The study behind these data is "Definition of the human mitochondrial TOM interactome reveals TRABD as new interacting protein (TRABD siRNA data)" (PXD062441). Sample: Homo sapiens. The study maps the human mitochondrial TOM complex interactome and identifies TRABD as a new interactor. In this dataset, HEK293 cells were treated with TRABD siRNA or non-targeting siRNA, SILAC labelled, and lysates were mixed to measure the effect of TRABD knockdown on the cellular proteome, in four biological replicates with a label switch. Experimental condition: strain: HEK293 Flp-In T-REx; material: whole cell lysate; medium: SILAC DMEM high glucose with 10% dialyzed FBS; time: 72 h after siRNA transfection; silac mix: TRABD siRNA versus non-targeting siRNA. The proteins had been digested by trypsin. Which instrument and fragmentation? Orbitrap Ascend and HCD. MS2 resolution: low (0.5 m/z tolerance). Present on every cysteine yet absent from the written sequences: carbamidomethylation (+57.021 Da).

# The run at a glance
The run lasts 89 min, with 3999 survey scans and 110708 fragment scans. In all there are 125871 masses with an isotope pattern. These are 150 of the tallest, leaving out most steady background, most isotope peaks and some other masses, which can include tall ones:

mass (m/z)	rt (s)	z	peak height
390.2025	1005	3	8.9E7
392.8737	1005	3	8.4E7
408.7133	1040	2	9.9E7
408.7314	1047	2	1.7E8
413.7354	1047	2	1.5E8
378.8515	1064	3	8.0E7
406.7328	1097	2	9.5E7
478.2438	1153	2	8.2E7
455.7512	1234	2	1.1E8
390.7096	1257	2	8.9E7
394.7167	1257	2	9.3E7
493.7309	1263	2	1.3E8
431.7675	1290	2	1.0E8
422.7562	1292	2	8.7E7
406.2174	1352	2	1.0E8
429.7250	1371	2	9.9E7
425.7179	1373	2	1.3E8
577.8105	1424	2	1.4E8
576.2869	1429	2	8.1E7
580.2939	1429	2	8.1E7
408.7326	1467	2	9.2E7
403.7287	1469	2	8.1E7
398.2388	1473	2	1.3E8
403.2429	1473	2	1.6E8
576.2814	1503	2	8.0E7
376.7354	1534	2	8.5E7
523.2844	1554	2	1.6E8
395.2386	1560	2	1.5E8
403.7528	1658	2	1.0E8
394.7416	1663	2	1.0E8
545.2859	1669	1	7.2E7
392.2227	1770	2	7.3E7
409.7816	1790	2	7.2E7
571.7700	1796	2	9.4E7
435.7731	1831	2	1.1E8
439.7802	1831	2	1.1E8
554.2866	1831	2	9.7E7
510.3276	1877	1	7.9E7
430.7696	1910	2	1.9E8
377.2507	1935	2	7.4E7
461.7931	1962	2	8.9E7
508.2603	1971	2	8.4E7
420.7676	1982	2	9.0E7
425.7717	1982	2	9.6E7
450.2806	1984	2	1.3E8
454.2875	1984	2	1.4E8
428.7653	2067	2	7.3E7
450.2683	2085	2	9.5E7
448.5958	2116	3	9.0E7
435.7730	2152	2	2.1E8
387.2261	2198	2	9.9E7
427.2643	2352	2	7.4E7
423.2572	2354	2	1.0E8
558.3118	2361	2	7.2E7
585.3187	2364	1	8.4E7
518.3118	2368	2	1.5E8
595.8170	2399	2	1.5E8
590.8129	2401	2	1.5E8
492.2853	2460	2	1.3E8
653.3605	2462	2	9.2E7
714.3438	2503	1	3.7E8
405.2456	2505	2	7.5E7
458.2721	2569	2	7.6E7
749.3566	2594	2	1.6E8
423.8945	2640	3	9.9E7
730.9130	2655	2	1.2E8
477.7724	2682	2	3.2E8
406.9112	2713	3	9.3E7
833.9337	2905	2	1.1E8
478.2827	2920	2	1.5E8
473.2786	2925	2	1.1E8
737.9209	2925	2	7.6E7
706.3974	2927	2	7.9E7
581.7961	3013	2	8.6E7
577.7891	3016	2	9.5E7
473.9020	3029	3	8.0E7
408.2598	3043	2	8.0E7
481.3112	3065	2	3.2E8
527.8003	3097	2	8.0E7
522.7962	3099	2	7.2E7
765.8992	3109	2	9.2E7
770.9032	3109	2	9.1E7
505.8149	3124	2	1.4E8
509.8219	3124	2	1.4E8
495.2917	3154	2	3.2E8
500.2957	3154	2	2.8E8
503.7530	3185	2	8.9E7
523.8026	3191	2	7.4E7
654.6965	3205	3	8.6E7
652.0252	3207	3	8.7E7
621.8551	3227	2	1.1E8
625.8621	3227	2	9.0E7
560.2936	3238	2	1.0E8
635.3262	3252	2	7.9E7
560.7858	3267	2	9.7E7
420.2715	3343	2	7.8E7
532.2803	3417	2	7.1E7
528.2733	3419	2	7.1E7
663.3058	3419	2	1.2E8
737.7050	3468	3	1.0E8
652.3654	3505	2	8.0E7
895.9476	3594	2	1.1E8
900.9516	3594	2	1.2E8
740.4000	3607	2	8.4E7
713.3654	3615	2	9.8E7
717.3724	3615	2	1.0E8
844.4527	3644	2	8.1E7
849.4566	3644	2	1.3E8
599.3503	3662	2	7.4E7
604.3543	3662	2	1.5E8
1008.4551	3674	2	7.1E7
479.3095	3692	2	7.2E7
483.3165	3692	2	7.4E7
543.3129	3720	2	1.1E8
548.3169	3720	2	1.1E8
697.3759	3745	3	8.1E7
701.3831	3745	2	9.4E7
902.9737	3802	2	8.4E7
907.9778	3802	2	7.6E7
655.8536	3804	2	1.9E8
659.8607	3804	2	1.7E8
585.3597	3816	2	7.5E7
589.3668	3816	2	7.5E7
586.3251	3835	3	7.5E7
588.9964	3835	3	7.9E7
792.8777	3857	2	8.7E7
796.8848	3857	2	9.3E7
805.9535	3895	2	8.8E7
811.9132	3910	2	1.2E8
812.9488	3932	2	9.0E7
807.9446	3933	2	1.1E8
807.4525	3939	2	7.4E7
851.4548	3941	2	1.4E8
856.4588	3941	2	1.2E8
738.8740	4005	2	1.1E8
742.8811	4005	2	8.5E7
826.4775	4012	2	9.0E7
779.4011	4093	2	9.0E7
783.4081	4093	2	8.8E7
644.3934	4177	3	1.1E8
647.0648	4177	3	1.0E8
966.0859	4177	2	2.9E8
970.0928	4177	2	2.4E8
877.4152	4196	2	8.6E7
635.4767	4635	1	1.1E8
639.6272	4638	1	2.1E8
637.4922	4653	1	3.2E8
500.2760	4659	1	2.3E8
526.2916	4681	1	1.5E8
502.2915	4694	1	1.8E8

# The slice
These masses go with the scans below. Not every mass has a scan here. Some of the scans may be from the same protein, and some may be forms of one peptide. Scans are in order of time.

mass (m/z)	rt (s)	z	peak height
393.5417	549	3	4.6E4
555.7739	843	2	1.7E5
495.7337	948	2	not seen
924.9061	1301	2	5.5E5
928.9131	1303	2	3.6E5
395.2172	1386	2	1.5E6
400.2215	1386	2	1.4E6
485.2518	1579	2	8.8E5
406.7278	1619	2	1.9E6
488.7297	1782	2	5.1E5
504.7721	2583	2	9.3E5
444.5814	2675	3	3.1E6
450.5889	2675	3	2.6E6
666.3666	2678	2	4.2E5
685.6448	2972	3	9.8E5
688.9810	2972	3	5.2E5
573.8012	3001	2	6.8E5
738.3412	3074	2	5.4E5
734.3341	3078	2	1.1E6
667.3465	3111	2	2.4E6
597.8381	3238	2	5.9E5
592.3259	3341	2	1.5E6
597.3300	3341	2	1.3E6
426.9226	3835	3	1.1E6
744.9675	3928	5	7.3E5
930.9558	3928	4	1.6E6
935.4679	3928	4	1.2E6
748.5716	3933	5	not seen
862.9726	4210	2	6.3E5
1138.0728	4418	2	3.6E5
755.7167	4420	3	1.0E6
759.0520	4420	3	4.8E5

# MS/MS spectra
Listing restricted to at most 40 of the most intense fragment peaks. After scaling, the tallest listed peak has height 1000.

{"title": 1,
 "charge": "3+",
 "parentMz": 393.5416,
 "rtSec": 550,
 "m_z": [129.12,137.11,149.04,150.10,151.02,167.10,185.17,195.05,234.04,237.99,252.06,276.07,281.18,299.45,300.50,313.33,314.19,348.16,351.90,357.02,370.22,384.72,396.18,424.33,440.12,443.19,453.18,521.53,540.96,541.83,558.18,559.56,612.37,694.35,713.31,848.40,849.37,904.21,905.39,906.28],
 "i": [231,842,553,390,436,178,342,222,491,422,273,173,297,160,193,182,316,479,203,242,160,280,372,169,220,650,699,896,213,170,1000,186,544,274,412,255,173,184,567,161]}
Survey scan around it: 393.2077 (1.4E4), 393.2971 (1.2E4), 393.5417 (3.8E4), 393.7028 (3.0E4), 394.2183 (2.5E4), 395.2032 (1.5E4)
Interpretation: K(+8)HGGPK(+8)DEER(+10)
Confidence: confident
Peak identities:
y4	558.18
y9^2	521.53
y8^2	453.18
y3	443.19
y8	905.39
y5^2 or y9^3	348.16
y6^2	396.18
y1	185.17
y2	314.19
y5	694.35
y7	848.40
b4^2	195.05
y1-18	167.10
y7 M+1	849.37
b8-18^2	424.33
y8 M+1	906.28
b4-18	370.22

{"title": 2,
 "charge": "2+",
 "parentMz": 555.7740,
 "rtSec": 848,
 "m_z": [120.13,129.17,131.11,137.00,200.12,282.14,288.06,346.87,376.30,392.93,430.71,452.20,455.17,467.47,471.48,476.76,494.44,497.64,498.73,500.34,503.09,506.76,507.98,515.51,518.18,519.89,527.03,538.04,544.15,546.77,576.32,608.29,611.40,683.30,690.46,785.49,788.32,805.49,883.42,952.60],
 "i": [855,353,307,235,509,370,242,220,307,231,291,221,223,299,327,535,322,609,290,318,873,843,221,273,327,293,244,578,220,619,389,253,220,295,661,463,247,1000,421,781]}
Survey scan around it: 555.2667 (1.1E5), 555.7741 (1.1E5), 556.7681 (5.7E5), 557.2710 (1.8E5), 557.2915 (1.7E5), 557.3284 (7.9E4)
Interpretation: GTFDNAETKK
Confidence: confident
Peak identities:
y7	805.49
immonium F	120.13
y8	952.60
y6	690.46
precursor-18^2	546.77
y8^2	476.76
y5	576.32
y1-18	129.17
y3	376.30
a2	131.11

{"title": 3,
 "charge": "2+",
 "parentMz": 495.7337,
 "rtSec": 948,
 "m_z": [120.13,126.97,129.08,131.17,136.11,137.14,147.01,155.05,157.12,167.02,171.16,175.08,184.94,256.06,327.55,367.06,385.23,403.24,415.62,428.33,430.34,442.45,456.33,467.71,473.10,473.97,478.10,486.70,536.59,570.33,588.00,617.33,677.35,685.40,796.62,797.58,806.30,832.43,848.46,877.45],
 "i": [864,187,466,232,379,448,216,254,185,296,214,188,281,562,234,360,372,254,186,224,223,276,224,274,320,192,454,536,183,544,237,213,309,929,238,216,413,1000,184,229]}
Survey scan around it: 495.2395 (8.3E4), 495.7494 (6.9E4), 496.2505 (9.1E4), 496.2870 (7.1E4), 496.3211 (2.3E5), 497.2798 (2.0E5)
Relative to scan 2, this peptide measures about 120.08 Da lighter. Shifted by that mass: scan 2's y3 to 256.06 (y2 here), y5 to 456.33 (y4 here), y6 to 570.33 (y5 here), y7 to 685.40 (y6 here), y8 to 832.43 (y7 here).
Interpretation: GTFDNAETK(+8)
Confidence: confident
Peak identities:
y7	832.43
y6	685.40
immonium F	120.13
y2	256.06
y5	570.33
precursor-18^2	486.70
y1-18	137.14
y3	385.23
y8^2	467.71
y1	155.05
b4-18	403.24
a2	131.17
y4	456.33

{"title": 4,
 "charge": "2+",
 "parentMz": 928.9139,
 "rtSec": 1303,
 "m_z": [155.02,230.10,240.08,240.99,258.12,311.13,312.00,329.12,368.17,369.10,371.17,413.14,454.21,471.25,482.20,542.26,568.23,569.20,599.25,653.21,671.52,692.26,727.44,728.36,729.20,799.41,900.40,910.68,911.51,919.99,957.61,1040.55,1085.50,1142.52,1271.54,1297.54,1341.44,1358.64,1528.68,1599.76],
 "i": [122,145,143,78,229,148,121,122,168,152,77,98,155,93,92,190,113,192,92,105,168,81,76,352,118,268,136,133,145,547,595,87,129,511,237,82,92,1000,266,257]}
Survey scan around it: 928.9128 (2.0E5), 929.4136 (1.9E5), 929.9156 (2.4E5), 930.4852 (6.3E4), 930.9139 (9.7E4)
Interpretation: QEAGISEGQGTAGEEEEK(+8)
Confidence: confident
Peak identities:
y13	1358.64
y9	957.61
precursor-18^2	919.99
y11	1142.52
y6	728.36
y7	799.41
y15	1528.68
y16	1599.76
y12	1271.54
b2	258.12
b6-17	569.20
y4	542.26
b4-18	368.17
b3-18	311.13
a2	230.10
b2-18	240.08
y8 or b9	900.40
y10	1085.50
b3	329.12
y1	155.02
y6 M+1	729.20
b6-18	568.23
y5-18	653.21
y3	413.14
a5	471.25
b5-17	482.20
b11-18	1040.55
b14-18	1297.54
y14-18^2	727.44

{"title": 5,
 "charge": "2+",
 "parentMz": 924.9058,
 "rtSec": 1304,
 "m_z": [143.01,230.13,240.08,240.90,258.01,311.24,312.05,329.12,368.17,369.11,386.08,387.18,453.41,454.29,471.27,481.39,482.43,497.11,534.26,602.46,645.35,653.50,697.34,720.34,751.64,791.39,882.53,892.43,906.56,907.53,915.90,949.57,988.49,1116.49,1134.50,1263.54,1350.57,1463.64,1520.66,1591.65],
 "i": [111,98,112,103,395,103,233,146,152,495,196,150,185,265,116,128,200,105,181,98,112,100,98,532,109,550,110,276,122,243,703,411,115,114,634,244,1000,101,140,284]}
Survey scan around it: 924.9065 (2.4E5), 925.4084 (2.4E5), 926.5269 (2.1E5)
Relative to scan 4, the neutral mass is about 8.02 Da lighter. Recurring here: that scan's b2 and b3. Shifted by that mass: that scan's y4 to 534.26, y6 to 720.34, y7 to 791.39, y9 to 949.57, y11 to 1134.50.
Interpretation: QEAGISEGQGTAGEEEEK
Confidence: confident
Peak identities:
y13	1350.57
precursor-18^2	915.90
y11	1134.50
y7	791.39
y6	720.34
b4-17	369.11
y9	949.57
b2	258.01
y16	1591.65
y8	892.43
y12	1263.54
b3-17	312.05
b4	386.08
y4	534.26
b4-18	368.17
b3	329.12
y15	1520.66
b5-18	481.39
a5	471.27
y11-18	1116.49
b2-18	240.08
y5-18	645.35
b9-18	882.53
b3-18	311.24
y14	1463.64
b7-18	697.34
a2	230.13

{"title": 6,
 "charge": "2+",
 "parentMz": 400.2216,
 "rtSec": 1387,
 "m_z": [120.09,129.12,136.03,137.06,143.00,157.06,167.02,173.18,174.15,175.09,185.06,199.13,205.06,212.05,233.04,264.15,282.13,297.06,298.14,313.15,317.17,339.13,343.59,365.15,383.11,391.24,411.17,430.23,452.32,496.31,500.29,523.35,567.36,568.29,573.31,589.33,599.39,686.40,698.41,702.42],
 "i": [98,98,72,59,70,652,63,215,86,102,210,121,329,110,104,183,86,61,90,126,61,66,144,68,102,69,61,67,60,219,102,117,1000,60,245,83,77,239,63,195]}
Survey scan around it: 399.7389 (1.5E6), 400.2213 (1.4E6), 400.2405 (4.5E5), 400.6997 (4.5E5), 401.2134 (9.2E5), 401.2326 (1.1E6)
Interpretation: TMAITPR(+10)
Confidence: confident
Peak identities:
y5	567.36
a2	205.06
y4	496.31
y1	185.06
y2-18	264.15
b2	233.04
b5-18	500.29
y3	383.11
y2	282.13
precursor-18^2	391.24
y3-18	365.15
y1-18	167.02
y6	698.41
y5 M+1	568.29

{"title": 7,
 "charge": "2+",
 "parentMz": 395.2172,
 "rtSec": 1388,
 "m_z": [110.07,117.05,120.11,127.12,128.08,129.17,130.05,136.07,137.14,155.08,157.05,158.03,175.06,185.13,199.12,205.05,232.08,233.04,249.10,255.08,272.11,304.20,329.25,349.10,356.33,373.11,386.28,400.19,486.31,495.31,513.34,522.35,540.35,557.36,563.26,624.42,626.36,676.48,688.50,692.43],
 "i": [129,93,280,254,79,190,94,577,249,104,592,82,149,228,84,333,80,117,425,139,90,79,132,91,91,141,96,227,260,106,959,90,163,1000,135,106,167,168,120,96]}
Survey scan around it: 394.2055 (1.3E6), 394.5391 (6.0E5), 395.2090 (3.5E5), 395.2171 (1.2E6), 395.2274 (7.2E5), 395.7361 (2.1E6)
Against scan 6, the neutral mass is about 10.01 Da lighter. Recurring here: scan 6's b2. Moved by the same mass: that scan's y1 to 175.06, y2 to 272.11, y3 to 373.11, y4 to 486.31, y5 to 557.36.
Interpretation: TMAITPR
Confidence: confident
Peak identities:
y5	557.36
y1-18	157.05
a2	205.05
y4	486.31
y1	175.06
y3	373.11
y2-17	255.08
y6	688.50
b2	233.04
precursor-18^2	386.28
y2	272.11
b3	304.20

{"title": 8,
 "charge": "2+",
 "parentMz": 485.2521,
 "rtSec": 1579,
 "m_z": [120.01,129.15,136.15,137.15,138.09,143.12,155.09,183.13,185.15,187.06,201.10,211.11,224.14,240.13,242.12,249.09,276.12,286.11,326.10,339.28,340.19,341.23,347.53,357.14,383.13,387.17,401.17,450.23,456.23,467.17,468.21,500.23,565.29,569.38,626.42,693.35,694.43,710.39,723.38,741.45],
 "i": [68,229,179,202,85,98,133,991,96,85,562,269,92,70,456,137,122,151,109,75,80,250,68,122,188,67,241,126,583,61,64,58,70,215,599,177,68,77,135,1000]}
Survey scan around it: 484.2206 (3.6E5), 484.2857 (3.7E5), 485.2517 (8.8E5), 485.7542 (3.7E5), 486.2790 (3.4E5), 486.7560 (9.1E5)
Interpretation: EVDGLDVSK(+8)
Confidence: confident
Peak identities:
y7	741.45
y6	626.42
y4	456.23
a2	201.10
y2	242.12
b2-18	211.11
y3	341.23
b4	401.17
y5	569.38
y1-18	137.15
b4-18	383.13
y7-18	723.38
y1	155.09
b3-18	326.10
y2-18	224.14
b7-18	710.39

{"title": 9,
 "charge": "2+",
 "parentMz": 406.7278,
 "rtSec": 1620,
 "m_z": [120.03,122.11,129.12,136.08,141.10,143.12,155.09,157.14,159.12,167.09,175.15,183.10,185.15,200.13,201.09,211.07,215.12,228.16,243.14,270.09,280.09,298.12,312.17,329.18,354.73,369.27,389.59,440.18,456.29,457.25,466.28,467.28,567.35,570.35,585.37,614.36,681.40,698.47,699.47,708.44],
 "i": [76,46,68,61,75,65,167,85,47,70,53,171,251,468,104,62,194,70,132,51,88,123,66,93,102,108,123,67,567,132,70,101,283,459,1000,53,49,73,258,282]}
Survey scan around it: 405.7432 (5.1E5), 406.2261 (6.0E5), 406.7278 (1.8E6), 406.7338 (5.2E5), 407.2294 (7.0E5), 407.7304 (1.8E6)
Interpretation: NLESALR(+10)
Confidence: confident
Peak identities:
y5	585.37
y4	456.29
a2	200.13
y5-18	567.35
y1	185.15
y4 M+1	457.25
y2	298.12
y3	369.27
a3	329.18
y6	698.47
y1-18	167.09
b2	228.16
b2-17	211.07
y6-17	681.40

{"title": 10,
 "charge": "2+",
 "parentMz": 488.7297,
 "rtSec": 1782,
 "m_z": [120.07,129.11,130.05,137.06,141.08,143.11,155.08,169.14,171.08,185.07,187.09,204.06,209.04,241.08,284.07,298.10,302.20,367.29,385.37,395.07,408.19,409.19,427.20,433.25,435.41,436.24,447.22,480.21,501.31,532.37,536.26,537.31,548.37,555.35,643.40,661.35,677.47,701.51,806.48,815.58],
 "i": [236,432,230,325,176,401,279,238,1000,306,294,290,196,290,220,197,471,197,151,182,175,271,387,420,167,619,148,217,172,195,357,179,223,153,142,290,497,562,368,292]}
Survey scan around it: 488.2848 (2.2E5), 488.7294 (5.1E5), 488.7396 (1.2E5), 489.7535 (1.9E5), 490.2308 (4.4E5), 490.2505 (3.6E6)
Interpretation: EGEEVMFK(+8)
Confidence: confident
Peak identities:
y2	302.20
y3	433.25
y1-18	137.06
b2	187.09
y5	661.35
y1	155.08
b2-18	169.14
immonium F	120.07
b3-18	298.10
y4	532.37

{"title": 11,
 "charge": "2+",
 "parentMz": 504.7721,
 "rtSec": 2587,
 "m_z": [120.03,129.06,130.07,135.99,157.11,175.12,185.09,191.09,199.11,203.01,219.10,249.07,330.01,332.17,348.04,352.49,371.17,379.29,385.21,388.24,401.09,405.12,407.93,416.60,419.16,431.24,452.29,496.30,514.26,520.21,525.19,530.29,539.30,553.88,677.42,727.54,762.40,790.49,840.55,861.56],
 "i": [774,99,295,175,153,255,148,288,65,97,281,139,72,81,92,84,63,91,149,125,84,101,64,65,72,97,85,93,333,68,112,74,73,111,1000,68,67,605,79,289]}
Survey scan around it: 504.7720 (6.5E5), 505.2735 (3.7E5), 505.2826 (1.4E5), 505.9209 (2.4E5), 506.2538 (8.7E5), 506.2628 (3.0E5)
Interpretation: FAIYETVR(+10)
Confidence: confident
Peak identities:
y5	677.42
y6	790.49
y4	514.26
y7	861.56
a2	191.09
b2	219.10
immonium Y	135.99
y3	385.21
y1	185.09
y7^2	431.24
b3	332.17

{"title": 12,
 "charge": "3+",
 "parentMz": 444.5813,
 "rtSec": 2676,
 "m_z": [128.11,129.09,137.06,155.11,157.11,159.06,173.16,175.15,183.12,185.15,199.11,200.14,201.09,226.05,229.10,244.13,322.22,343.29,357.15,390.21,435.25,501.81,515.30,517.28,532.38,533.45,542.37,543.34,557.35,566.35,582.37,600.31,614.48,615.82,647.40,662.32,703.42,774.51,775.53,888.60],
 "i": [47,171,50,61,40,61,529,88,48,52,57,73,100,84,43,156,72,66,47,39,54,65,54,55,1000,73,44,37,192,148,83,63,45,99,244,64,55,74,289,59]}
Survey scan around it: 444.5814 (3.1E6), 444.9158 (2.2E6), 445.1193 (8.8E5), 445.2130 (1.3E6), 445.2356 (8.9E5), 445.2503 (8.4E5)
Interpretation: TVENIKDPLFR
Confidence: confident
Peak identities:
y4	532.38
a2	173.16
y6	775.53
y5	647.40
b5	557.35
y9^2	566.35
b2	201.09
y10^2	615.82
y1	175.15
y4 M+1	533.45
y2	322.22
b6^2	343.29
y8^2	501.81
y7	888.60
y3	435.25
y4-17	515.30
b2-18	183.12
y1-18	157.11

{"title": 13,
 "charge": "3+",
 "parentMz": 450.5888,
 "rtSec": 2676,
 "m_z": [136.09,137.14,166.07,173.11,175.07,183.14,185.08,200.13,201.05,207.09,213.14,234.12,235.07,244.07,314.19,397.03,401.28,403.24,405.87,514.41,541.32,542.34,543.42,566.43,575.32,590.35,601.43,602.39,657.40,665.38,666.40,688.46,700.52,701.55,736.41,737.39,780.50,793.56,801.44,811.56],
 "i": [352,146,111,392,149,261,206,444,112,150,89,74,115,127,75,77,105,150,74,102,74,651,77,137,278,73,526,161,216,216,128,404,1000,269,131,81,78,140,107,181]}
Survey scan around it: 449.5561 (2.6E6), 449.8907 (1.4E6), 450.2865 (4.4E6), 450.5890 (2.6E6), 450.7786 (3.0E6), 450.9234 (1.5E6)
Interpretation: TVENIK(+8)DPLFR(+10)
Confidence: confident
Peak identities:
y4	542.34
a2	173.11
y9^2	575.32
b2-18	183.14
y5	657.40
y1	185.08
y6	793.56
y9-18^2	566.43
y4 M+1	543.42
y2-18	314.19

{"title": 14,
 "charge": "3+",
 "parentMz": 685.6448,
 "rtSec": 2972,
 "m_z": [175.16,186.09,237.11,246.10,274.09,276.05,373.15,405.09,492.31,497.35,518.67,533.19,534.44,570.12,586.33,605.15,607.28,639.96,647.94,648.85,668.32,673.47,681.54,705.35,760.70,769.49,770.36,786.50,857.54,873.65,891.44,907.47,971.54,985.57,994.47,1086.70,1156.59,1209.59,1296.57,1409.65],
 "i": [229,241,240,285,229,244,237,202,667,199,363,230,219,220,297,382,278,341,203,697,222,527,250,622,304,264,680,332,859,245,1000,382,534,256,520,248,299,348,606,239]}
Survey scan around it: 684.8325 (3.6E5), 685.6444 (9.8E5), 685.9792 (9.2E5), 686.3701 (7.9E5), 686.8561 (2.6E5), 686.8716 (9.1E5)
Interpretation: LCDEQLSSQSHYDFGLR
Confidence: confident
Peak identities:
y15^2	891.44
y11^2	648.85
y6	770.36
y4	492.31
y12^2	705.35
y11	1296.57
y16^2	971.54
y8	994.47
y10^2	605.15
y7	907.47
y10	1209.59
y11-18^2	639.96
a2	246.10
y5	607.28
y13^2	769.49
y12	1409.65
y1	175.16
b2	274.09
y16^3	647.94

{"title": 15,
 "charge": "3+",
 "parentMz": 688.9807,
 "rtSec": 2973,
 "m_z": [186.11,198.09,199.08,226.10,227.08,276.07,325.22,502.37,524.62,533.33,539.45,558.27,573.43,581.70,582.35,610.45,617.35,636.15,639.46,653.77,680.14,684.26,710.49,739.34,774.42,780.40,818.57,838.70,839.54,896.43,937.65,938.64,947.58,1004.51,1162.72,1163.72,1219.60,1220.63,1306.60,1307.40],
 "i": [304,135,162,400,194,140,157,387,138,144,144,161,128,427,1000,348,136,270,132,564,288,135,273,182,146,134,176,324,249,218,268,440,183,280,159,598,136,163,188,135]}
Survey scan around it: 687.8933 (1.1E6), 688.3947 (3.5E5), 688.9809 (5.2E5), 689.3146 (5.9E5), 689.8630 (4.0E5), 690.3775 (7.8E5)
Compared with scan 14, this peptide measures about 10.01 Da heavier. Shifted by that mass: that scan's y4 to 502.37, y5 to 617.35, y6 to 780.40, y8 to 1004.51, y10 to 1219.60.
Interpretation: LCDEQLSSQSHYDFGLR(+10)
Confidence: confident
Peak identities:
y11^2	653.77
y4	502.37
y10^2	610.45
y14^2	838.70
y8	1004.51
y12^2	710.49
y15^2	896.43
y11	1306.60
y13^2	774.42
y5	617.35
y10	1219.60
y11 M+1	1307.40
y6	780.40

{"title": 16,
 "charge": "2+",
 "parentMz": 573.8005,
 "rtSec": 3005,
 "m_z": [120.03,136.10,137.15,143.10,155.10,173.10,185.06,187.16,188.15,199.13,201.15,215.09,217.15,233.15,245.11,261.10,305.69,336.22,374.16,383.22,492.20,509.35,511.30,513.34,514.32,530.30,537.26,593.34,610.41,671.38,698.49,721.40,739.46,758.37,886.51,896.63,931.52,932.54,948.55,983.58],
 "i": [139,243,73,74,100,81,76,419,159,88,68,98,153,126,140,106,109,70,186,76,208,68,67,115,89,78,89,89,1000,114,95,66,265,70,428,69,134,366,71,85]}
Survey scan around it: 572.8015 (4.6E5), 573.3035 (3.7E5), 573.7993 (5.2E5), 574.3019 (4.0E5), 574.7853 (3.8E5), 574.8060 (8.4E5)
Interpretation: IM(ox)FEVQDLK(+8)
Confidence: fairly confident
Peak identities:
y5	610.41
y7	886.51
y6	739.46
immonium F	120.03
a2	233.15
y5^2	305.69
b2	261.10
y1	155.10
b4	537.26
y5-17	593.34
y3	383.22
a4	509.35
y4	511.30
y6-18	721.40

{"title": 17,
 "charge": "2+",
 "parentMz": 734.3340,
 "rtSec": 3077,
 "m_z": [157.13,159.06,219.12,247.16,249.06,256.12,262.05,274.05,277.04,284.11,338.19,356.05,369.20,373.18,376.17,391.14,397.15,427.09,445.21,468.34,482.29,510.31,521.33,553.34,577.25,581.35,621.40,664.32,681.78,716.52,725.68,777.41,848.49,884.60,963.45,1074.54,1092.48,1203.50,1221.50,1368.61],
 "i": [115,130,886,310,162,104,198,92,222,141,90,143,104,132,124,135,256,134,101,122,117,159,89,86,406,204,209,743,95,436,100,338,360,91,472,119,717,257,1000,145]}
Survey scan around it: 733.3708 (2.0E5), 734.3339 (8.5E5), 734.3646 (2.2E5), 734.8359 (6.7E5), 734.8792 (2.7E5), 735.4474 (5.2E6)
Interpretation: VFEEDALSWEDK
Confidence: confident
Peak identities:
y10	1221.50
a2	219.12
y5	664.32
y9	1092.48
y8	963.45
y4	577.25
y7	848.49
y6	777.41
b2	247.16
y10-18	1203.50
y2	262.05
y11	1368.61
y3	391.14
y3-18	373.18
immonium W	159.06
b3	376.17
y9-18	1074.54
y8^2	482.29
precursor-18^2	725.68

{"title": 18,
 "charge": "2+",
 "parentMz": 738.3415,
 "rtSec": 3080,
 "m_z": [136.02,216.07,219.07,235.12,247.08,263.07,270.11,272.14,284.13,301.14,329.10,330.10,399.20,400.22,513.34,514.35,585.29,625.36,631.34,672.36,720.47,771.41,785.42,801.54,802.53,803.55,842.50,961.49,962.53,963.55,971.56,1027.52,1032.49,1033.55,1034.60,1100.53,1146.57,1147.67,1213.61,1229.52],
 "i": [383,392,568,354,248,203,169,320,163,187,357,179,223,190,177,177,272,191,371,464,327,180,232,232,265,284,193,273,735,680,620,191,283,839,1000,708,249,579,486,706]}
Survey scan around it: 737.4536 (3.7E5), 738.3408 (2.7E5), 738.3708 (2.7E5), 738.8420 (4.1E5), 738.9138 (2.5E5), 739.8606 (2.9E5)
Relative to scan 17, the neutral mass is about 8.02 Da heavier. Recurring here: scan 17's b2. Shifted by that mass: that scan's y2 to 270.11, y3 to 399.20, y4 to 585.29, y5 to 672.36, y6 to 785.42.
Interpretation: VFEEDALSWEDK(+8)
Confidence: confident
Peak identities:
y9	1100.53
y10	1229.52
y8	971.56
a2	219.07
y5	672.36
y4	585.29
b2	247.08
y6	785.42
y3	399.20
y2	270.11

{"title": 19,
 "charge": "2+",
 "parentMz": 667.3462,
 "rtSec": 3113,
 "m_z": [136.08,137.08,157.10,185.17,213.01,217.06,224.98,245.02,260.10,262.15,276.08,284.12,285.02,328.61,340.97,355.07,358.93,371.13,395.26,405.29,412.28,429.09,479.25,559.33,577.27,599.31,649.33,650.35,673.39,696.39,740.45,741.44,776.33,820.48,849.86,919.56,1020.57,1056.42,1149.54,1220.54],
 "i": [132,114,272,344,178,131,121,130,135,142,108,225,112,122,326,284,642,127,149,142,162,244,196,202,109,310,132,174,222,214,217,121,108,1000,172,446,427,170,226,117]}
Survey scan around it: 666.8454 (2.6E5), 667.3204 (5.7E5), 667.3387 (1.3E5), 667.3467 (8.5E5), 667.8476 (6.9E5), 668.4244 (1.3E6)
Interpretation: LAETVFNFQEK(+8)
Confidence: confident
Peak identities:
y6	820.48
y7	919.56
y8	1020.57
b2	185.17
a2	157.10
y9	1149.54
y2	284.12
y5	673.39
y4	559.33
y3	412.28
y3-17	395.26
y10	1220.54

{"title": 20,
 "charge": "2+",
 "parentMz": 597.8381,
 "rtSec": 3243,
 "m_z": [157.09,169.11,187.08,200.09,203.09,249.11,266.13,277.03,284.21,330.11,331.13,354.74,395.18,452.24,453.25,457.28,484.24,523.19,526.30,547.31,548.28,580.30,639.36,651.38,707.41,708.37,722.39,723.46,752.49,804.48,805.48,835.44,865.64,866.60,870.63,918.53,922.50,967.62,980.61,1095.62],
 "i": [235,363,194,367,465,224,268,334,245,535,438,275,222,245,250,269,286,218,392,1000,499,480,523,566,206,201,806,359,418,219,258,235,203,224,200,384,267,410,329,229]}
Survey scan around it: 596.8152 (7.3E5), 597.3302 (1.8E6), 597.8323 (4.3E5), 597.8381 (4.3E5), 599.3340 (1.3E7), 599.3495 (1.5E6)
Interpretation: VDDLLIIEEK(+8)
Confidence: confident
Peak identities:
b6-18	651.38
b3	330.11
y5	639.36
y6	752.49
y4	526.30
y8	980.61
y2-18	266.13
y2	284.21
y9	1095.62
y3-18	395.18
y7	865.64
a2	187.08

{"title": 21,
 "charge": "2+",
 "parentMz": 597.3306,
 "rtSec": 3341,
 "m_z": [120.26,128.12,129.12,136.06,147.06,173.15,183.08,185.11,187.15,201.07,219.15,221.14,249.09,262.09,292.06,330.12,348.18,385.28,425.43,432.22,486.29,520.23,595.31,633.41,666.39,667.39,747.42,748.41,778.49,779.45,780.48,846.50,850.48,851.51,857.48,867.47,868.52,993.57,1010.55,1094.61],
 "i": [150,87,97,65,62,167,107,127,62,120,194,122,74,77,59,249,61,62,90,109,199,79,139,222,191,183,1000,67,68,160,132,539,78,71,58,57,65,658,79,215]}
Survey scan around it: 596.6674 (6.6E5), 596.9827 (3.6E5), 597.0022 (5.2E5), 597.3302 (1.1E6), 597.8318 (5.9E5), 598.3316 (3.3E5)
Interpretation: VTFVNFTVTR(+10)
Confidence: confident
Peak identities:
y6	747.42
y8	993.57
y7	846.50
b3-18	330.12
y5	633.41
y9	1094.61
y4	486.29
a2	173.15
immonium F	120.26
y1	185.11
b2	201.07
b2-18	183.08
y6 M+1	748.41
y3	385.28
b3	348.18

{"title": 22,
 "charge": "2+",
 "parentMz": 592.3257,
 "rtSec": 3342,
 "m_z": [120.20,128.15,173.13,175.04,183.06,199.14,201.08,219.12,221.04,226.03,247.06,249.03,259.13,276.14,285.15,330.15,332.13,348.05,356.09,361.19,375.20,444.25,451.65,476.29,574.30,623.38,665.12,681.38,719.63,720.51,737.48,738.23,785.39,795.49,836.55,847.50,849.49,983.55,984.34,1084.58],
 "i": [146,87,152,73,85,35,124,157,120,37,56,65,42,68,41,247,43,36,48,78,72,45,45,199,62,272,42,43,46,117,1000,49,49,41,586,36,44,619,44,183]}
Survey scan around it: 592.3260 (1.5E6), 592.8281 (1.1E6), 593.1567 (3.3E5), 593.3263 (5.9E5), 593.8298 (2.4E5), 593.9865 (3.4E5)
Relative to scan 21, the neutral mass is about 10.01 Da lighter. Recurring here: that scan's b2. Moved by the same mass: scan 21's y1 to 175.04, y3 to 375.20, y4 to 476.29, y5 to 623.38, y6 to 737.48.
Interpretation: VTFVNFTVTR
Confidence: confident
Peak identities:
y6	737.48
y8	983.55
y7	836.55
y5	623.38
b3-18	330.15
y4	476.29
y9	1084.58
a2	173.13
immonium F	120.20
b2	201.08
b2-18	183.06
y1	175.04
y3	375.20
y2	276.14
y2-17	259.13

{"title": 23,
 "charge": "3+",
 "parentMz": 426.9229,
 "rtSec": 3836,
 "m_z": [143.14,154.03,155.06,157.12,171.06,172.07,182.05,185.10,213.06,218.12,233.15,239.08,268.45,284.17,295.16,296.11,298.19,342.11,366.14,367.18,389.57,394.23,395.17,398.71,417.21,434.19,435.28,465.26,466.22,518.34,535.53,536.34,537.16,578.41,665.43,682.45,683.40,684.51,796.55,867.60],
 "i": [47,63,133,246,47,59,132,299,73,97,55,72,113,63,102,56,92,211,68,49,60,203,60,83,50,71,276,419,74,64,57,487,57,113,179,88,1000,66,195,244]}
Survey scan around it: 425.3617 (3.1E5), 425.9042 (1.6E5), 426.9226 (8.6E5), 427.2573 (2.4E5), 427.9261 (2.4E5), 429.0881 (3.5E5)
Interpretation: QALVAIFTHLR(+10)
Confidence: confident
Peak identities:
y5	683.40
y4	536.34
b5-18	465.26
y1	185.10
y3	435.28
b3^2	157.12
y7	867.60
y5^2	342.11
b4-18	394.23
y6	796.55
y5-18	665.43
b2-18	182.05
b6-18	578.41
b3-18	295.16
y3^2	218.12
y2	298.19
y6^2	398.71
b5-18 M+1	466.22
y7^2	434.19
y5 M+1	684.51
y4-18	518.34
a2	172.07
y4 M+1	537.16
b5-18^2	233.15
y3-18	417.21

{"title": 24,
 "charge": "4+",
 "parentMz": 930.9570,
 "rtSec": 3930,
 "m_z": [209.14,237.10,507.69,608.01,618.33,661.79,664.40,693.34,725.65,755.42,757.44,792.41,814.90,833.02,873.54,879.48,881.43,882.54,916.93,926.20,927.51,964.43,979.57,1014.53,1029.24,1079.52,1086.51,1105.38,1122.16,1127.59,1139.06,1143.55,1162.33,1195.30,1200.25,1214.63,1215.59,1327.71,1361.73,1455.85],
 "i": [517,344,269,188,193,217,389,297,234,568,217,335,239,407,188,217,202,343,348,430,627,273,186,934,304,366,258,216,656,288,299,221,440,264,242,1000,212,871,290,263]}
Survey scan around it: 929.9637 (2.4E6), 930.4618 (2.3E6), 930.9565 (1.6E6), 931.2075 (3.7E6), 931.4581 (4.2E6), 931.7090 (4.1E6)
Interpretation: HVGDLGNVTADKDGVADVSIEDSVISLSGDHCIIGR
Confidence: confident
Peak identities:
y11	1214.63
y9	1014.53
y12	1327.71
y21^2	1122.16
y8	927.51
y6	755.42
a2	209.14
y34^3	1162.33
b19^2	926.20
b17^2	833.02
y12^2	664.40
b11	1079.52
b19-18^2	916.93
b2	237.10
b18^2	882.54
b8	792.41
y19^2	1029.24
b23-18^2	1139.06
b7	693.34
b14-18	1361.73
y10	1127.59
b10	964.43
y9^2	507.69
y35^3	1195.30
y20^2	1086.51
y23^2	1200.25
y15^2	814.90
y33^3	1143.55
y14^2	757.44
y16^2	879.48
b13^2	661.79
y11 M+1	1215.59
y25^3	881.43
y5	618.33
b18-18^2	873.54
y11^2	608.01
y18^2	979.57

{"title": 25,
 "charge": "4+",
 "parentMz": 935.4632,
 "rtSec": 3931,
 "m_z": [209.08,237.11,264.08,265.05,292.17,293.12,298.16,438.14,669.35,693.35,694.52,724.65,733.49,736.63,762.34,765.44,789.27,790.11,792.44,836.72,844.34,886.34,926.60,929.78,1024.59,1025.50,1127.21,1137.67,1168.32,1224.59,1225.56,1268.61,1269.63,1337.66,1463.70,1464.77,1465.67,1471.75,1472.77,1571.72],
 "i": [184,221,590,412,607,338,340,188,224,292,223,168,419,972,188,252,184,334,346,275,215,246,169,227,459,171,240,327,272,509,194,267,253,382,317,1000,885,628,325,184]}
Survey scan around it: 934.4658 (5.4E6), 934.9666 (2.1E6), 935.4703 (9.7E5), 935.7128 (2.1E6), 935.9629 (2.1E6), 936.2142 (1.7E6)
Against scan 24, the neutral mass is about 18.02 Da heavier. Recurring here: that scan's b2, b7 and b8.
Interpretation: HVGDLGNVTADK(+8)DGVADVSIEDSVISLSGDHCIIGR(+10)
Confidence: fairly confident
Peak identities:
y11	1224.59
y9	1024.59
y12	1337.66
b8	792.44
y10	1137.67
b7	693.35
y34^3 or y22-17^2	1168.32
y6	765.44
b18^2	886.34
y21^2	1127.21
y12^2	669.35
b2	237.11
y11 M+1	1225.56
y14^2 or b23-18^3	762.34
y30-18^2	1571.72
a2	209.08
y9 M+1	1025.50

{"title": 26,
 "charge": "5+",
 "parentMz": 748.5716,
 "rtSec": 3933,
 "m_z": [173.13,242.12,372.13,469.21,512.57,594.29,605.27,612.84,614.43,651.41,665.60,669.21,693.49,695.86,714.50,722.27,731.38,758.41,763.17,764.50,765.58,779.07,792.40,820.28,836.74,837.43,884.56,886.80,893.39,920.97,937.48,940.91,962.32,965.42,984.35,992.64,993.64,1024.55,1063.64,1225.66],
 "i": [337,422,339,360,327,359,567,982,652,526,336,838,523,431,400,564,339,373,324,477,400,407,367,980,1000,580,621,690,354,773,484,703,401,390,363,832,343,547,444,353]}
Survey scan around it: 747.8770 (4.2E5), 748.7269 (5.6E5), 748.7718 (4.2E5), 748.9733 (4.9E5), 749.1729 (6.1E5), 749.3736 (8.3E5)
Same neutral mass as scan 25, in a different charge state and at about the same time. The peaks in common include scan 25's b7, b8, b18^2 and y9.
Interpretation: HVGDLGNVTADK(+8)DGVADVSIEDSVISLSGDHCIIGR(+10)
Confidence: fairly confident
Peak identities:
b18^2	886.80
y9	1024.55
b7	693.49
y8	937.48
y2	242.12
b8	792.40
y18^2	984.35
b9	893.39

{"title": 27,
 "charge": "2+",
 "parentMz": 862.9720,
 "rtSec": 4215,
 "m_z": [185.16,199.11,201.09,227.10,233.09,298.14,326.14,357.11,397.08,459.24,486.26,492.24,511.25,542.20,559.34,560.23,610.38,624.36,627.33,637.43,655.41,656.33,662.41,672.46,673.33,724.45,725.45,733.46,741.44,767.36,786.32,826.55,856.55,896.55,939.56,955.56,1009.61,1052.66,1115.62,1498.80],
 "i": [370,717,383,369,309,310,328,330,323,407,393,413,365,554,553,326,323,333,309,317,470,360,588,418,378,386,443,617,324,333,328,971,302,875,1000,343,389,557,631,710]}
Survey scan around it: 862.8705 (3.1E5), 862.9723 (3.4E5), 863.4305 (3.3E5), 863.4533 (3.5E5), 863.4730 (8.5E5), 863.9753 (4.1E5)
Interpretation: ILDDDTIITTLENLK(+8)
Confidence: confident
Peak identities:
y8	939.56
y7	826.55
a2	199.11
y13	1498.80
y9	1052.66
b6-18	655.41
y6	725.45
b2	227.10
y4	511.25
y5	624.36
b7	786.32

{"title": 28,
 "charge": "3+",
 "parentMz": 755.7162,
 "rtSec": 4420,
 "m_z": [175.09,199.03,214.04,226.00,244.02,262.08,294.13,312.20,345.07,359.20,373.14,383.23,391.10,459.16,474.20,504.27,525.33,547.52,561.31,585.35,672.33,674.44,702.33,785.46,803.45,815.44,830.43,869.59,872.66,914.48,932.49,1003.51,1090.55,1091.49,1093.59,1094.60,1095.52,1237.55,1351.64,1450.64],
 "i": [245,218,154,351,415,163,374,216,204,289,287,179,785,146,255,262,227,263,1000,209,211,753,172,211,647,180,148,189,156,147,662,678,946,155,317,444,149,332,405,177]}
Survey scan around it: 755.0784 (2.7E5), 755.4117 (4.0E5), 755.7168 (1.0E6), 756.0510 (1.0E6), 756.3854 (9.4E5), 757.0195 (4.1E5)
Interpretation: ENFIPTIVNFSAEEISDAIR
Confidence: confident
Peak identities:
y5	561.31
y10	1090.55
b3	391.10
y6	674.44
y9	1003.51
y8	932.49
y7	803.45
b2	244.02
y12	1351.64
b2-18	226.00
y11	1237.55
y3	359.20
b3-18	373.14
b4	504.27
y4	474.20
y1	175.09
y7-18	785.46
b7	815.44
y13	1450.64
b6	702.33
y16-18^2	872.66
y10 M+1	1091.49
b8	914.48

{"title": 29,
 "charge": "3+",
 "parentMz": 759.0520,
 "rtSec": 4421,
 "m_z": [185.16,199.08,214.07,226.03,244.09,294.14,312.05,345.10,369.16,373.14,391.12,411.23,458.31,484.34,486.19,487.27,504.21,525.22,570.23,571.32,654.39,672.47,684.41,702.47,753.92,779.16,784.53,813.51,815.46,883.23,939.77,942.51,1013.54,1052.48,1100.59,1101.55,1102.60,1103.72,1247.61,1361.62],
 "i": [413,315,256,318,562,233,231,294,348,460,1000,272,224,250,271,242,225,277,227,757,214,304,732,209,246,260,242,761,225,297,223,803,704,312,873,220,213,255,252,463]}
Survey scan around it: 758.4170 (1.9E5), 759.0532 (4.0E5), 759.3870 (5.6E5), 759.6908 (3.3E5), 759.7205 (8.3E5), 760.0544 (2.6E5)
Relative to scan 28, this peptide measures about 10.01 Da heavier. The peaks in common include that scan's b2, b3, b4, b6 and b7. Shifted by that mass: that scan's y1 to 185.16, y3 to 369.16, y4 to 484.34, y5 to 571.32, y6 to 684.41.
Interpretation: ENFIPTIVNFSAEEISDAIR(+10)
Confidence: confident
Peak identities:
b3	391.12
y10	1100.59
y8	942.51
y7	813.51
y5	571.32
y6	684.41
y9	1013.54
b2	244.09
y12	1361.62
b3-18	373.14
y1	185.16
y3	369.16
b2-18	226.03
y12-18^2	672.47
b4-18	486.19
y11	1247.61
y4	484.34
b4	504.21
b7	815.46
y10 M+1	1101.55
b6	702.47

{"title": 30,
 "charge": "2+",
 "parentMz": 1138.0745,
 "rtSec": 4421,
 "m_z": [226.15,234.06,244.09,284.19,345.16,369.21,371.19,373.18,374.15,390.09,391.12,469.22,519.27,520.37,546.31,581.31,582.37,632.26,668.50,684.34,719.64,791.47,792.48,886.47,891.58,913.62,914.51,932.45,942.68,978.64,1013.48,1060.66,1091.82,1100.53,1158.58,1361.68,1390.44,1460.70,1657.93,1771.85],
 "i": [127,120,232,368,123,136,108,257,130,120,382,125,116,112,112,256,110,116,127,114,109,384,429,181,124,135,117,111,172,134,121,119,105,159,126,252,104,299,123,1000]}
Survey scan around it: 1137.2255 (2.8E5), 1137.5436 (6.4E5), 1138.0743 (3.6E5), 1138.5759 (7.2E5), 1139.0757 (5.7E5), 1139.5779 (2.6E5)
The same neutral mass as scan 29, at another charge and at about the same time. Shared peaks include that scan's b2, b3, y3, y9, y10 and y12.
Interpretation: ENFIPTIVNFSAEEISDAIR(+10)
Confidence: confident
Peak identities:
y16	1771.85
b3	391.12
y13	1460.70
b3-18	373.18
y12	1361.68
b2	244.09
a8 or y16^2	886.47
y10	1100.53
y3	369.21
b2-18	226.15
b10-17	1158.58
y9	1013.48
b8	914.51
y6 or b6-18	684.34

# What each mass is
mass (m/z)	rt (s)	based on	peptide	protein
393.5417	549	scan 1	K(+8)HGGPK(+8)DEER(+10)	SOD1
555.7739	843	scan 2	GTFDNAETKK	DYNC1H1
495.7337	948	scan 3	GTFDNAETK(+8)	DYNC1H1
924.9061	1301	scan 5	QEAGISEGQGTAGEEEEK	DENR
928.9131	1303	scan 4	QEAGISEGQGTAGEEEEK(+8)	DENR
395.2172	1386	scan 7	TMAITPR	DYNC1H1
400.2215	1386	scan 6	TMAITPR(+10)	DYNC1H1
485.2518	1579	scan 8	EVDGLDVSK(+8)	DYNC1H1
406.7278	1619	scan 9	NLESALR(+10)	DYNC1H1
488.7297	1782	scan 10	EGEEVMFK(+8)	DYNC1H1
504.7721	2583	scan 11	FAIYETVR(+10)	SLC25A10
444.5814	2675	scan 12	TVENIKDPLFR	DYNC1H1
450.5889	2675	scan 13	TVENIK(+8)DPLFR(+10)	DYNC1H1
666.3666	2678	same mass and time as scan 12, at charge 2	TVENIKDPLFR	DYNC1H1
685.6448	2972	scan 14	LCDEQLSSQSHYDFGLR	DYNC1H1
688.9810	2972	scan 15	LCDEQLSSQSHYDFGLR(+10)	DYNC1H1
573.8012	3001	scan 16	IM(ox)FEVQDLK(+8)	DYNC1H1
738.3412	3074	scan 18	VFEEDALSWEDK(+8)	DYNC1H1
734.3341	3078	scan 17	VFEEDALSWEDK	DYNC1H1
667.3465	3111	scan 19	LAETVFNFQEK(+8)	DYNC1H1
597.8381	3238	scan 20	VDDLLIIEEK(+8)	DYNC1H1
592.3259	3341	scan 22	VTFVNFTVTR	DYNC1H1
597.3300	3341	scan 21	VTFVNFTVTR(+10)	DYNC1H1
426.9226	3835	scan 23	QALVAIFTHLR(+10)	DYNC1H1
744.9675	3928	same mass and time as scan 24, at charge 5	HVGDLGNVTADKDGVADVSIEDSVISLSGDHCIIGR	SOD1
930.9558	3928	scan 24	HVGDLGNVTADKDGVADVSIEDSVISLSGDHCIIGR	SOD1
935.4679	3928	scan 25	HVGDLGNVTADK(+8)DGVADVSIEDSVISLSGDHCIIGR(+10)	SOD1
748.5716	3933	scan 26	HVGDLGNVTADK(+8)DGVADVSIEDSVISLSGDHCIIGR(+10)	SOD1
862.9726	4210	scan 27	ILDDDTIITTLENLK(+8)	DYNC1H1
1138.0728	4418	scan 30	ENFIPTIVNFSAEEISDAIR(+10)	DYNC1H1
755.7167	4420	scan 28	ENFIPTIVNFSAEEISDAIR	DYNC1H1
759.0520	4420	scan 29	ENFIPTIVNFSAEEISDAIR(+10)	DYNC1H1

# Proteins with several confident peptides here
- Scans 1, 24, 25 and 26: 2 peptides of Superoxide dismutase [Cu-Zn] (SOD1, P00441). These scans cover residues 71-116 of its 154 residues.
- Scans 2, 3, 6, 7, 8, 9, 10, 12, 13, 14, 15, 16, 17, 18, 19, 20, 21, 22, 23, 27, 28, 29 and 30: 16 peptides of Cytoplasmic dynein 1 heavy chain 1 (DYNC1H1, Q14204). These scans cover residues 355-365, 532-540, 836-856, 1091-1100, 1515-1526, 1680-1687, 2075-2091, 2341-2349, 3168-3174, 3345-3364, 3622-3628, 3696-3705, 3760-3774 and 4401-4411 of its 4646 residues.